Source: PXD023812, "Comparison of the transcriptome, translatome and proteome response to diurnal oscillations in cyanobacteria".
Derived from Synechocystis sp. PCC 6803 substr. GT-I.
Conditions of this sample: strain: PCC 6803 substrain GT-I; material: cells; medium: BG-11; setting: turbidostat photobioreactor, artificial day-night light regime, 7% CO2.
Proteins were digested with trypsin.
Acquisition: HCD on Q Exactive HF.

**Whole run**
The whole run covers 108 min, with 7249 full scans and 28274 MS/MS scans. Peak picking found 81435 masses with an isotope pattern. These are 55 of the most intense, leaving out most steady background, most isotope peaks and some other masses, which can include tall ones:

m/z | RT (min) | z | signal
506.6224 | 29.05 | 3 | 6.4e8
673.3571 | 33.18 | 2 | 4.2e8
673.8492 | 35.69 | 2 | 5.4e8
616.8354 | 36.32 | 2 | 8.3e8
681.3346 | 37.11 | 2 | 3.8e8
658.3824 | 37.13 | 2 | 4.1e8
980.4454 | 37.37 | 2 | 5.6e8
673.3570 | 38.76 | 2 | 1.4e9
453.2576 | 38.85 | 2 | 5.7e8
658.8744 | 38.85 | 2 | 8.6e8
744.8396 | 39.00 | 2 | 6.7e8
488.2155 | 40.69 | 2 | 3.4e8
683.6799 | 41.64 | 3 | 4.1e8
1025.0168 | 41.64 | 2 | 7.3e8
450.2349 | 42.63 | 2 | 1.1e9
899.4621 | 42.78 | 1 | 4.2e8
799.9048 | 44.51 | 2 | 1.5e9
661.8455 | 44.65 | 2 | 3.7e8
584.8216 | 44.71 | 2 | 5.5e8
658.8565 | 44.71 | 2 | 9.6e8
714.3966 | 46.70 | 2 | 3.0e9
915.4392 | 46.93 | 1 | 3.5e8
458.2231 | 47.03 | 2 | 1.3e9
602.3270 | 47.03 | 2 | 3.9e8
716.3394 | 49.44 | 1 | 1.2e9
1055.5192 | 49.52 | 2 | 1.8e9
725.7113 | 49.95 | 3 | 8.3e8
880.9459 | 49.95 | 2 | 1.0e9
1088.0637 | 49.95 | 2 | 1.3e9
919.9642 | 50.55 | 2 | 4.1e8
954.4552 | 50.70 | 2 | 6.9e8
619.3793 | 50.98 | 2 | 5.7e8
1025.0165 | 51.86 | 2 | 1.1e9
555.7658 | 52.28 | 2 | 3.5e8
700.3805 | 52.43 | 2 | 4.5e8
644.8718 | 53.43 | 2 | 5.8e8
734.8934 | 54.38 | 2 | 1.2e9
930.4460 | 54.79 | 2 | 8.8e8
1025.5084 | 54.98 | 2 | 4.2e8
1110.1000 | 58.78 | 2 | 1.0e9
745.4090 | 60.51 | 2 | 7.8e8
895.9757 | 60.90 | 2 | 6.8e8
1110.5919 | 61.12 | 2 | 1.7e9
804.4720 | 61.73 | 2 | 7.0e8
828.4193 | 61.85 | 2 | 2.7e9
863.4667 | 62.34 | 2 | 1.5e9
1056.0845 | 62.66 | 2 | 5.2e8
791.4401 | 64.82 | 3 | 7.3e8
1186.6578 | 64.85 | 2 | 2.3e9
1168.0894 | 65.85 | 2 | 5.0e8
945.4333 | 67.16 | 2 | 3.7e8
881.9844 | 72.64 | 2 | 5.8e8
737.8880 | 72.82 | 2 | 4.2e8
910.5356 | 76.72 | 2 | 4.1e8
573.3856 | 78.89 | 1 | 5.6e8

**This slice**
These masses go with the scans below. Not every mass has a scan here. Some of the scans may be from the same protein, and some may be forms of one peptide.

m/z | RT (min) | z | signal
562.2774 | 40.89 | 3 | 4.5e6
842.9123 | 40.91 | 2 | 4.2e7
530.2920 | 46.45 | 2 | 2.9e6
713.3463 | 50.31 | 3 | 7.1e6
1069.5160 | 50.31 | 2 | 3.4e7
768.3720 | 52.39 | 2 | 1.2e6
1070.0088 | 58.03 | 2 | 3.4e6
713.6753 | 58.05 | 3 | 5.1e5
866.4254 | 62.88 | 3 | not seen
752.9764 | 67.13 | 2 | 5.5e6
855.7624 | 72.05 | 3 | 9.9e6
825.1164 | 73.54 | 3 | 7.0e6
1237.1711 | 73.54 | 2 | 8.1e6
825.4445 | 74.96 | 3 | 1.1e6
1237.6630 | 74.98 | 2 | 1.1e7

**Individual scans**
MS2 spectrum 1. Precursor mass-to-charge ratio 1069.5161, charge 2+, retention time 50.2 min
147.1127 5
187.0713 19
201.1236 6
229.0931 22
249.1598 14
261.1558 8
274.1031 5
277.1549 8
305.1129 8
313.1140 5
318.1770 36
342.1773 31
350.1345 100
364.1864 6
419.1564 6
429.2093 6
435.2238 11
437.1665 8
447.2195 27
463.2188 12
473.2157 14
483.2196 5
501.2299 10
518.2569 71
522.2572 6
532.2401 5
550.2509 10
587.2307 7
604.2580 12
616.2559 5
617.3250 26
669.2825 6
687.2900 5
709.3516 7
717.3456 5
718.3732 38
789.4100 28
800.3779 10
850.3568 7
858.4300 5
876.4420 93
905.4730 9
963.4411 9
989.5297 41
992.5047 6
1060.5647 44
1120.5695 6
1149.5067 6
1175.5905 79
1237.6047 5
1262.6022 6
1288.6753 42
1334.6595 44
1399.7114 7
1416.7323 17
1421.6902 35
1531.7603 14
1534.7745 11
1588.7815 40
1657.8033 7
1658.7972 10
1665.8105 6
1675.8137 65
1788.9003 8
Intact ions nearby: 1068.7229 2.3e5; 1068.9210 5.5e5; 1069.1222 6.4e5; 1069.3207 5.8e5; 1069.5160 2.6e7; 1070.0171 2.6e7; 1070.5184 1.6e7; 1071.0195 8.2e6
Proposed sequence: NNIMMISPGSTSPVFTDQAK (prob. 0.99)
From: Periplasmic binding protein of ABC transporter for natural amino acids (natB, Q55387)
Assignments: 147.1127: y1, 201.1236: y2-NH3, 229.0931: b2, 342.1773: b3, 473.2157: b4, 587.2307: b5-NH3, 604.2580: b5, 709.3516: y6, 717.3456: b6, 905.4730: y8, 992.5047: y9, 1237.6047: y12, 1334.6595: y13, 1421.6902: y14, 1534.7745: y15, 1665.8105: y16

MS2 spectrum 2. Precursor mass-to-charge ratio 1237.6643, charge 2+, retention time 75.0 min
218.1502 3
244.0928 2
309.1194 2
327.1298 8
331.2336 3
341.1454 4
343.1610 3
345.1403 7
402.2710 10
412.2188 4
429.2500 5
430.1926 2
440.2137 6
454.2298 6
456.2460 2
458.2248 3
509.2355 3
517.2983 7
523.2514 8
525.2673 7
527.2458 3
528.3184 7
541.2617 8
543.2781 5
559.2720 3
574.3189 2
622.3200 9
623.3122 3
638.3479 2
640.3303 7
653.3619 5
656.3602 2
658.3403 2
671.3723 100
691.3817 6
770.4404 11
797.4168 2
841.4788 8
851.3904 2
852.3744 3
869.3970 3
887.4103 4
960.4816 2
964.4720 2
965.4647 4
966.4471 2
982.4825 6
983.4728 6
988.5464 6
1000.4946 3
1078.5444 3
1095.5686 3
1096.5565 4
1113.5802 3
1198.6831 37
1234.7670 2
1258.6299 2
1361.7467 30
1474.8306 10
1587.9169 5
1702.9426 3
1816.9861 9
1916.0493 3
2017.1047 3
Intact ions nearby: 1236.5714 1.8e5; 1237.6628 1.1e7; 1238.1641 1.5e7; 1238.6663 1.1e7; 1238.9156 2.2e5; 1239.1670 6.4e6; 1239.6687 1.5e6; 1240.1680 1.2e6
Proposed sequence: ENTLTVNDLIYPLFAVPGN[Deamidated]AIAK (prob. 0.99)
From: Delta-aminolevulinic acid dehydratase (hemB, P77969)
Assignments: 218.1502: y2, 244.0928: b2, 327.1298: b3-H2O, 331.2336: y3, 341.1454: internal PGN[Deamidated]A, 343.1610: internal NDL, 345.1403: b3, 402.2710: y4, 429.2500: internal PLFA, 430.1926: internal TVND, 440.2137: b4-H2O, 454.2298: internal PGN[Deamidated]AI, 456.2460: internal NDLI, 458.2248: b4, 517.2983: y5, 525.2673: internal PGN[Deamidated]AIA, 528.3184: internal PLFAV, 541.2617: b5-H2O, 559.2720: b5, 574.3189: y6, 640.3303: b6-H2O, 658.3403: b6, 671.3723: y7, 770.4404: y8, 841.4788: y9, 869.3970: b8-H2O, 887.4103: b8, 982.4825: b9-H2O, 983.4728: b9-NH3, 988.5464: y10, 1000.4946: b9, 1095.5686: b10-H2O, 1096.5565: b10-NH3, 1113.5802: b10, 1198.6831: y12, 1258.6299: b11-H2O, 1361.7467: y13, 1474.8306: y14, 1587.9169: y15, 1702.9426: y16, 1816.9861: y17, 1916.0493: y18, 2017.1047: y19

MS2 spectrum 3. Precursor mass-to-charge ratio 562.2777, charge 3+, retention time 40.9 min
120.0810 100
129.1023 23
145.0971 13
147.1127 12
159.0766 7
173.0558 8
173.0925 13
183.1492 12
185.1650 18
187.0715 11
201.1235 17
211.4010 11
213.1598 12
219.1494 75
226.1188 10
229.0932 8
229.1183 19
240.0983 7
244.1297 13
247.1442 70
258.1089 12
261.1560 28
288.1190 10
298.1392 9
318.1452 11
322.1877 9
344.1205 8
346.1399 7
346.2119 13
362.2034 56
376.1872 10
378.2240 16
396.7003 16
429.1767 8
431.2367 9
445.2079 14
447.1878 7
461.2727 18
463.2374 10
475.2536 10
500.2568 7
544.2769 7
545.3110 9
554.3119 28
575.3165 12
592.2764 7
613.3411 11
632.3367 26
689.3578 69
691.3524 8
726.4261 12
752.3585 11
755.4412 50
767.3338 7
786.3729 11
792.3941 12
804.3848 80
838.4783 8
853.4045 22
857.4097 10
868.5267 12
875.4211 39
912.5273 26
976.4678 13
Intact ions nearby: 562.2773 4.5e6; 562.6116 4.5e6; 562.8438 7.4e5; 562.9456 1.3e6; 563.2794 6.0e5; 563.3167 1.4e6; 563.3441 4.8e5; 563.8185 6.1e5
Proposed sequence: VFVESFTADGGNVTNK (prob. 0.99)
From: Periplasmic binding protein of ABC transporter for natural amino acids (natB, Q55387)
Assignments: 120.0810: F immonium, 129.1023: y1-H2O, 147.1127: y1, 159.0766: internal AD-CO, 173.0558: internal DG, 173.0925: y3-NH3^2+, 187.0715: internal AD, 201.1235: internal VT, 219.1494: a2, 229.0932: internal GGN, 229.1183: internal VE, 244.1297: y2-NH3, 247.1442: b2, 261.1560: y2, 288.1190: internal TAD, 344.1205: internal DGGN, 346.2119: b3, 362.2034: y3, 376.1872: internal FVE, 461.2727: y4, 475.2536: b4, 544.2769: b5-H2O, 575.3165: y5, 632.3367: y6, 689.3578: y7, 786.3729: y8-H2O, 792.3941: b7-H2O, 804.3848: y8, 857.4097: y9-H2O, 875.4211: y9, 976.4678: y10

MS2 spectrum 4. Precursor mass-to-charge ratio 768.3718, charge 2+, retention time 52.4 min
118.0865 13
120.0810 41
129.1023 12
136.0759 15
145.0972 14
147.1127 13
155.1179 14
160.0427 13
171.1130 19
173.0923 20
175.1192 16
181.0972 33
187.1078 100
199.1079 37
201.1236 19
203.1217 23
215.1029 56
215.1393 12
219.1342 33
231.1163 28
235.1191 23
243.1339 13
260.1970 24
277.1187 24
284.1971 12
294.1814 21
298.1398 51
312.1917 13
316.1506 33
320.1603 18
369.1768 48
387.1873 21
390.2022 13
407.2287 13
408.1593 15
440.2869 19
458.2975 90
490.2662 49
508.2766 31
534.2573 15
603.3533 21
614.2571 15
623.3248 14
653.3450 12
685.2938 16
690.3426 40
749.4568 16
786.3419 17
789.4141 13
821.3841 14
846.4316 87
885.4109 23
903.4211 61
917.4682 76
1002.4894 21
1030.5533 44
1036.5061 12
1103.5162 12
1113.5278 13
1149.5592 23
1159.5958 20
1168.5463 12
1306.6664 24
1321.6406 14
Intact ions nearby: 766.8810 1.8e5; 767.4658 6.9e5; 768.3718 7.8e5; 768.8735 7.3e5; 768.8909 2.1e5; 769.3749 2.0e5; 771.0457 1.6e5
Proposed sequence: DVTAFVPHTYDATV (prob. 0.99)
From: Periplasmic binding protein of ABC transporter for natural amino acids (natB, Q55387)
Assignments: 118.0865: y1, 120.0810: F immonium, 136.0759: Y immonium, 187.1078: a2, 201.1236: y2-H2O, 215.1029: b2, 219.1342: y2, 298.1398: b3-H2O, 316.1506: b3, 320.1603: internal TAF, 369.1768: b4-H2O, 387.1873: b4, 534.2573: b5, 614.2571: internal PHTYD, 685.2938: internal PHTYDA, 885.4109: y8-H2O, 903.4211: y8, 1002.4894: y9, 1113.5278: b10-H2O, 1149.5592: y10, 1321.6406: y12

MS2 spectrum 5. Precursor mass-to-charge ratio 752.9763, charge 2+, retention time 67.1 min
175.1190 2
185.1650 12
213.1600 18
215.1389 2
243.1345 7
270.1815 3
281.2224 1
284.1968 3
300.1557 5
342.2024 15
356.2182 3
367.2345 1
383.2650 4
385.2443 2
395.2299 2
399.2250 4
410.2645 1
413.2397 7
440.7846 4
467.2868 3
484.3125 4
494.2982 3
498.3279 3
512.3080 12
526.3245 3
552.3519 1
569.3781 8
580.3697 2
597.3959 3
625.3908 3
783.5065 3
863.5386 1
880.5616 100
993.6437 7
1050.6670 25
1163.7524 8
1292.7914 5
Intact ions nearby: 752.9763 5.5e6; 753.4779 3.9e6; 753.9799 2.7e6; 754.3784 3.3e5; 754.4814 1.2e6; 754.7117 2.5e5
Proposed sequence: VLELGLPTLPIAIR (prob. 0.99)
From: N(1)-aminopropylagmatine ureohydrolase (speB1, P72703)
Assignments: 175.1190: y1, 185.1650: a2, 213.1600: b2, 215.1389: internal TL, 243.1345: internal LE, 284.1968: internal LGL, 300.1557: internal ELG, 342.2024: b3, 356.2182: internal LEL, 413.2397: internal LELG, 440.7846: y8^2+, 484.3125: a5, 494.2982: b5-H2O, 512.3080: b5, 552.3519: y5-NH3, 569.3781: y5, 597.3959: a6, 625.3908: b6, 783.5065: y7, 863.5386: y8-NH3, 880.5616: y8, 993.6437: y9, 1050.6670: y10, 1163.7524: y11, 1292.7914: y12

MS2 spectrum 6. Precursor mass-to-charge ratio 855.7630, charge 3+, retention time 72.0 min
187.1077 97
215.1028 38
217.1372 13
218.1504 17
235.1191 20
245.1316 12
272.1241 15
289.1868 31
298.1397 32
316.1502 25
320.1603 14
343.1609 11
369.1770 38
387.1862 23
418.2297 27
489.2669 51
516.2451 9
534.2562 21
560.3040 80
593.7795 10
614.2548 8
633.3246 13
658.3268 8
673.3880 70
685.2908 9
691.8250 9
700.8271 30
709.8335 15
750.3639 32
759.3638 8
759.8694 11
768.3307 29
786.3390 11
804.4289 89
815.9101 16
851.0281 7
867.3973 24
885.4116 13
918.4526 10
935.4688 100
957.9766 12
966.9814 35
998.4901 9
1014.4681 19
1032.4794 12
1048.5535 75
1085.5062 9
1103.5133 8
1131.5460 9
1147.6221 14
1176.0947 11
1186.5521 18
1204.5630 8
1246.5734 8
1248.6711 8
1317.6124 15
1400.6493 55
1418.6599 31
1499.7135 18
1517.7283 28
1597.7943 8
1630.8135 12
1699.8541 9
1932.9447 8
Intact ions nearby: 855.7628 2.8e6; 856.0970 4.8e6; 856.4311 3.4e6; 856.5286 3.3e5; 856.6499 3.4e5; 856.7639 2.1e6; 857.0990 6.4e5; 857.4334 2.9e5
Compared with scan 4, this peptide measures about 1029.54 Da heavier. Shared peaks include scan 4's b2, b3, b4 and b5. Moved by the same mass: scan 4's y1 to 1147.6221 (y11 here), y2 to 1248.6711 (y12 here), y8 to 1932.9447 (y18 here).
Proposed sequence: DVTAFVPHTYDATVLMMLAAEAAK (prob. 0.99)
From: Periplasmic binding protein of ABC transporter for natural amino acids (natB, Q55387)
Assignments: 187.1077: a2, 215.1028: b2, 217.1372: internal LM-CO, 218.1504: y2, 235.1191: internal PH, 245.1316: internal LM, 272.1241: internal AAE, 289.1868: y3, 298.1397: b3-H2O, 316.1502: b3, 320.1603: internal TAF, 343.1609: internal AAEA, 369.1770: b4-H2O, 387.1862: b4, 418.2297: y4, 489.2669: y5, 516.2451: b5-H2O, 534.2562: b5, 560.3040: y6, 614.2548: internal PHTYD, 633.3246: b6, 673.3880: y7, 685.2908: internal PHTYDA, 700.8271: b13-H2O^2+, 709.8335: b13^2+, 750.3639: b14-H2O^2+, 759.3638: b14^2+, 759.8694: b14^2+ M+1, 804.4289: y8, 815.9101: b15^2+, 918.4526: y17^2+, 935.4688: y9, 957.9766: y18-H2O^2+, 966.9814: y18^2+, 1048.5535: y10, 1131.5460: b10, 1147.6221: y11, 1176.0947: y22^2+, 1246.5734: b11, 1248.6711: y12, 1317.6124: b12, 1400.6493: b13-H2O, 1418.6599: b13, 1499.7135: b14-H2O, 1517.7283: b14, 1597.7943: y15, 1630.8135: b15, 1932.9447: y18

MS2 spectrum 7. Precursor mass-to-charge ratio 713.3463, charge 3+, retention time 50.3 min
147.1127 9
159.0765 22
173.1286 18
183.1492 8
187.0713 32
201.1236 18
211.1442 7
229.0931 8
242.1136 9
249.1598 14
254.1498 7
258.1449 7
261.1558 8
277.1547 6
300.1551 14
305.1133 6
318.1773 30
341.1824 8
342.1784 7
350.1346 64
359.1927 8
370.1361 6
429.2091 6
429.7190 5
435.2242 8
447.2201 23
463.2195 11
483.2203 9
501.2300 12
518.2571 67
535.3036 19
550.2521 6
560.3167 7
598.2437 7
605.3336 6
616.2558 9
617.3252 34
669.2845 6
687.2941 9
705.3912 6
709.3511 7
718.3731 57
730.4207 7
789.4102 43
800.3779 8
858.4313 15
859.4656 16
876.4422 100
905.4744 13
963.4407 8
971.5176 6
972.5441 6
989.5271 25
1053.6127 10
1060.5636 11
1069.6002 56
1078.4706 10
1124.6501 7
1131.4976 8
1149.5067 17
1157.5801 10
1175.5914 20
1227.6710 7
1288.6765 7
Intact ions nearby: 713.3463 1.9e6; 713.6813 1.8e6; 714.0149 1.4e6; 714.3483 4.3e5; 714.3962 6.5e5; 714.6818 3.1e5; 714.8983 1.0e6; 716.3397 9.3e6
The same neutral mass as scan 1, in a different charge state and at about the same time. The peaks in common include scan 1's b2, b3, y1, y6 and y8.
Proposed sequence: NNIMMISPGSTSPVFTDQAK (prob. 0.90)
From: Periplasmic binding protein of ABC transporter for natural amino acids (natB, Q55387)
Assignments: 147.1127: y1, 201.1236: y2-NH3, 229.0931: b2, 342.1784: b3, 709.3511: y6, 905.4744: y8

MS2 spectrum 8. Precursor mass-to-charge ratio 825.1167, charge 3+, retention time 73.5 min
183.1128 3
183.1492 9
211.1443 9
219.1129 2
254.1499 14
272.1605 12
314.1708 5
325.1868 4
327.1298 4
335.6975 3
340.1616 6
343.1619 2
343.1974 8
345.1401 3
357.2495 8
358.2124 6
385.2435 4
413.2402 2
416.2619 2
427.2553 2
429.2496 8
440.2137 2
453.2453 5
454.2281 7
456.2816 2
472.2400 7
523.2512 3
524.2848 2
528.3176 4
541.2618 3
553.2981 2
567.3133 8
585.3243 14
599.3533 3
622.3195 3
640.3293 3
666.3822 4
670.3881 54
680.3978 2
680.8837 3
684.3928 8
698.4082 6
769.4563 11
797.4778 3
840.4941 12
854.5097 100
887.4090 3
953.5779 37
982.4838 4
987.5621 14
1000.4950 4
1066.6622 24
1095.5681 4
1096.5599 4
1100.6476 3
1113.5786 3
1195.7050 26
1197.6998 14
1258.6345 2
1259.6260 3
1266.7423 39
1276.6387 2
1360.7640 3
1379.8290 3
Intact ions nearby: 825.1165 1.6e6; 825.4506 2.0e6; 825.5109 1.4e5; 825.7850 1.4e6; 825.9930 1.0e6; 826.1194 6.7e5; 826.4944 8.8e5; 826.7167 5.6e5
Against scan 2, this peptide measures about 0.99 Da lighter. Shared peaks include that scan's b3, b8, b9 and b10. Shifted by that mass: that scan's y7 to 670.3881, y8 to 769.4563, y9 to 840.4941, y10 to 987.5621, y12 to 1197.6998.
Proposed sequence: ENTLTVNDLIYPLFAVPGNAIAK (prob. 0.90)
From: Delta-aminolevulinic acid dehydratase (hemB, P77969)
Assignments: 254.1499: internal VPG, 325.1868: internal AVPG, 327.1298: b3-H2O, 335.6975: y7^2+, 340.1616: internal PGNA, 343.1619: internal NDL, 345.1401: b3, 358.2124: internal PLF, 385.2435: y4-NH3, 429.2496: internal PLFA, 440.2137: b4-H2O, 453.2453: internal PGNAI, 524.2848: internal PGNAIA, 528.3176: internal PLFAV, 541.2618: b5-H2O, 599.3533: y12^2+, 640.3293: b6-H2O, 670.3881: y7, 680.8837: y13^2+, 769.4563: y8, 840.4941: y9, 887.4090: b8, 982.4838: b9-H2O, 987.5621: y10, 1000.4950: b9, 1095.5681: b10-H2O, 1096.5599: b10-NH3, 1100.6476: y11, 1113.5786: b10, 1197.6998: y12, 1258.6345: b11-H2O, 1259.6260: b11-NH3, 1276.6387: b11, 1360.7640: y13
Likely co-fragmented peptide: ISAIAELVPVLEAVAR [z=2] - 272.1605: b3, 416.2619: y4, 456.2816: b5, 585.3243: b6, 698.4082: b7, 797.4778: b8, 854.5097: y8, 953.5779: y9, 1066.6622: y10, 1195.7050: y11, 1266.7423: y12, 1379.8290: y13

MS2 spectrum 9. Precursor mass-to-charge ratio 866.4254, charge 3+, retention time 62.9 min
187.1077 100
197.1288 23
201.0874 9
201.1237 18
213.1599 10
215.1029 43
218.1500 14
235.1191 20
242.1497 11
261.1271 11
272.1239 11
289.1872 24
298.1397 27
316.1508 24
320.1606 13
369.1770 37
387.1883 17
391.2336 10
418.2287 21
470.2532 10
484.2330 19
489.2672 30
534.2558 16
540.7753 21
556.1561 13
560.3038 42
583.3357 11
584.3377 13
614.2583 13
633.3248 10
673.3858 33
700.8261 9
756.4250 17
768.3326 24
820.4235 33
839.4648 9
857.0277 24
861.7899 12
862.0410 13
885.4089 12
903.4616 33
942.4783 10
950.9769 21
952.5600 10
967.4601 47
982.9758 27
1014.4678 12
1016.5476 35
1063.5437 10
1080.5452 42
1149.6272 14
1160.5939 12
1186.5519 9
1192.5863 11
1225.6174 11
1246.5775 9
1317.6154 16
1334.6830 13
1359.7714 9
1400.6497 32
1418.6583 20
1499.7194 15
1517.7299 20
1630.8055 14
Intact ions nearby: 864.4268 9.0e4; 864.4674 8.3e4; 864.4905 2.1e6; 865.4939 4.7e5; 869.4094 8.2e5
Compared with scan 6, this peptide measures about 31.99 Da heavier. Recurring here: scan 6's b14, b15, y2, y3, y4, y5, y6 and y7. Shifted by that mass, divided by the ion's charge: that scan's y9 to 967.4601, y10 to 1080.5452, y18^2+ to 982.9758.
Proposed sequence: DVTAFVPHTYDATVLM[Oxidation]M[Oxidation]LAAEAAK (prob. 0.99)
From: Periplasmic binding protein of ABC transporter for natural amino acids (natB, Q55387)
Assignments: 187.1077: a2, 197.1288: internal VP, 201.0874: internal AE, 201.1237: y2-NH3, 213.1599: internal VL, 215.1029: b2, 218.1500: y2, 235.1191: internal PH, 261.1271: internal LM[Oxidation], 272.1239: internal AAE, 289.1872: y3, 298.1397: b3-H2O, 316.1508: b3, 320.1606: internal TAF, 369.1770: b4-H2O, 387.1883: b4, 418.2287: y4, 484.2330: y9^2+, 489.2672: y5, 534.2558: b5, 540.7753: y10^2+, 560.3038: y6, 614.2583: internal PHTYD, 633.3248: b6, 673.3858: y7, 700.8261: b13-H2O^2+, 756.4250: y8-CH4SO, 820.4235: y8, 903.4616: y9-CH4SO, 950.9769: y18-CH4SO^2+, 967.4601: y9, 982.9758: y18^2+, 1016.5476: y10-CH4SO, 1080.5452: y10, 1246.5775: b11, 1317.6154: b12, 1400.6497: b13-H2O, 1418.6583: b13, 1499.7194: b14-H2O, 1517.7299: b14, 1630.8055: b15

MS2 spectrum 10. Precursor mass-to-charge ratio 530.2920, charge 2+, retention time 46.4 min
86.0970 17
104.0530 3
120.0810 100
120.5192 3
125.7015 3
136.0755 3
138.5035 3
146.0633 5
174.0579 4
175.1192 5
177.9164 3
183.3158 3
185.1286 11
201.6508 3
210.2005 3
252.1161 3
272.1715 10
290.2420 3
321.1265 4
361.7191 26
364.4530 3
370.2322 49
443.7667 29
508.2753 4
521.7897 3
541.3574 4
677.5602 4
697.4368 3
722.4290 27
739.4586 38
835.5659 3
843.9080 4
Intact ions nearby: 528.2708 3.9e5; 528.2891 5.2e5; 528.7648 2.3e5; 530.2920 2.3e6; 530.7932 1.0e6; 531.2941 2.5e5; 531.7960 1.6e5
Proposed sequence: [Acetyl]-MFPTIRPR (prob. 0.99)
From: Delta-aminolevulinic acid dehydratase (hemB, P77969)
Assignments: 86.0970: L/I immonium, 104.0530: M immonium, 120.0810: F immonium, 146.0633: a1, 174.0579: b1, 175.1192: y1, 272.1715: y2, 321.1265: b2, 361.7191: y6-NH3^2+, 370.2322: y6^2+, 443.7667: y7^2+, 541.3574: y4, 722.4290: y6-NH3, 739.4586: y6

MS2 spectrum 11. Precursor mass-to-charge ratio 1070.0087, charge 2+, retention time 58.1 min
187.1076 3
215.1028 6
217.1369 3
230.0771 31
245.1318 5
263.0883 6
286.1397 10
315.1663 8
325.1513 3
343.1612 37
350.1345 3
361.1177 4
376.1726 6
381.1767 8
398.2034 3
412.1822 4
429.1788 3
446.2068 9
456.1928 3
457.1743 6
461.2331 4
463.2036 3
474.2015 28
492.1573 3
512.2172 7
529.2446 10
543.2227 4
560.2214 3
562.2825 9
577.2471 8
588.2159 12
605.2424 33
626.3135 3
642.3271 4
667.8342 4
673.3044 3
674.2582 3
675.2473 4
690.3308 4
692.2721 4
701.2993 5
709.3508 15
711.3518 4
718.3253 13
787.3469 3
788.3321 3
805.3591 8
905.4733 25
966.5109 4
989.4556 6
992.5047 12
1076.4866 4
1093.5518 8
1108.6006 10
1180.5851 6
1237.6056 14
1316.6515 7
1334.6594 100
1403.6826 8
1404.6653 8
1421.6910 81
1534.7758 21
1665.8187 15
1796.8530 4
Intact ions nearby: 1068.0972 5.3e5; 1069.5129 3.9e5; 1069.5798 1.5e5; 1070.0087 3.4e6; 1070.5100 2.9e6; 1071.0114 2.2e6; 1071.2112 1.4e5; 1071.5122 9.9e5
Compared with scan 1, the neutral mass is about 0.99 Da heavier. Shared peaks include that scan's y6, y8, y9, y12, y13, y14, y15 and y16. Moved by the same mass: that scan's b2 to 230.0771, b3 to 343.1612, b4 to 474.2015, b5 to 605.2424, b6 to 718.3253.
Proposed sequence: NN[Deamidated]IMMISPGSTSPVFTDQAK (prob. 0.95)
From: Periplasmic binding protein of ABC transporter for natural amino acids (natB, Q55387)
Assignments: 217.1369: internal IM-CO, 230.0771: b2, 245.1318: internal IM, 263.0883: internal MM, 286.1397: internal TSP, 315.1663: a3, 325.1513: b3-H2O, 343.1612: b3, 376.1726: internal IMM, 446.2068: a4, 456.1928: b4-H2O, 457.1743: b4-NH3, 461.2331: y4, 463.2036: internal MMIS, 474.2015: b4, 562.2825: y5, 577.2471: a5, 588.2159: b5-NH3, 605.2424: b5, 667.8342: y13^2+, 690.3308: a6, 701.2993: b6-NH3, 709.3508: y6, 711.3518: y14^2+, 718.3253: b6, 787.3469: b7-H2O, 788.3321: b7-NH3, 805.3591: b7, 905.4733: y8, 992.5047: y9, 1093.5518: y10, 1180.5851: y11, 1237.6056: y12, 1316.6515: y13-H2O, 1334.6594: y13, 1403.6826: y14-H2O, 1404.6653: y14-NH3, 1421.6910: y14, 1534.7758: y15, 1665.8187: y16, 1796.8530: y17

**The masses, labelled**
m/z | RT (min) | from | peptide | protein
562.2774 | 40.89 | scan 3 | VFVESFTADGGNVTNK | natB
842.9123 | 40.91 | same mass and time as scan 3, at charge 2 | VFVESFTADGGNVTNK | natB
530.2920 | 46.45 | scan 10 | [Acetyl]-MFPTIRPR | hemB
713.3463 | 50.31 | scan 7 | NNIMMISPGSTSPVFTDQAK | natB
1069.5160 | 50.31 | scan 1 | NNIMMISPGSTSPVFTDQAK | natB
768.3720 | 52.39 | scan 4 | DVTAFVPHTYDATV | natB
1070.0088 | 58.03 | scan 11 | NN[Deamidated]IMMISPGSTSPVFTDQAK | natB
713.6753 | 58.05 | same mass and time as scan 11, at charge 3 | NN[Deamidated]IMMISPGSTSPVFTDQAK | natB
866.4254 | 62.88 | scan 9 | DVTAFVPHTYDATVLM[Oxidation]M[Oxidation]LAAEAAK | natB
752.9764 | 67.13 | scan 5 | VLELGLPTLPIAIR | speB1
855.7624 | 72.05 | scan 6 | DVTAFVPHTYDATVLMMLAAEAAK | natB
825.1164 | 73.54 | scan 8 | ENTLTVNDLIYPLFAVPGNAIAK | hemB
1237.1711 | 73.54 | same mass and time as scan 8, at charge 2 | ENTLTVNDLIYPLFAVPGNAIAK | hemB
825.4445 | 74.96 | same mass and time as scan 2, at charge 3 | ENTLTVNDLIYPLFAVPGN[Deamidated]AIAK | hemB
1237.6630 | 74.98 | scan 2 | ENTLTVNDLIYPLFAVPGN[Deamidated]AIAK | hemB

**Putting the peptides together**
- Scans 1, 3, 4, 6, 7, 9 and 11: 4 peptides of Periplasmic binding protein of ABC transporter for natural amino acids (natB, Q55387). These scans cover residues 155-174, 224-239 and 349-372 of its 454 residues.
- Scans 2, 8 and 10: 2 peptides of Delta-aminolevulinic acid dehydratase (hemB, P77969). These scans cover residues 1-8 and 22-44 of its 327 residues.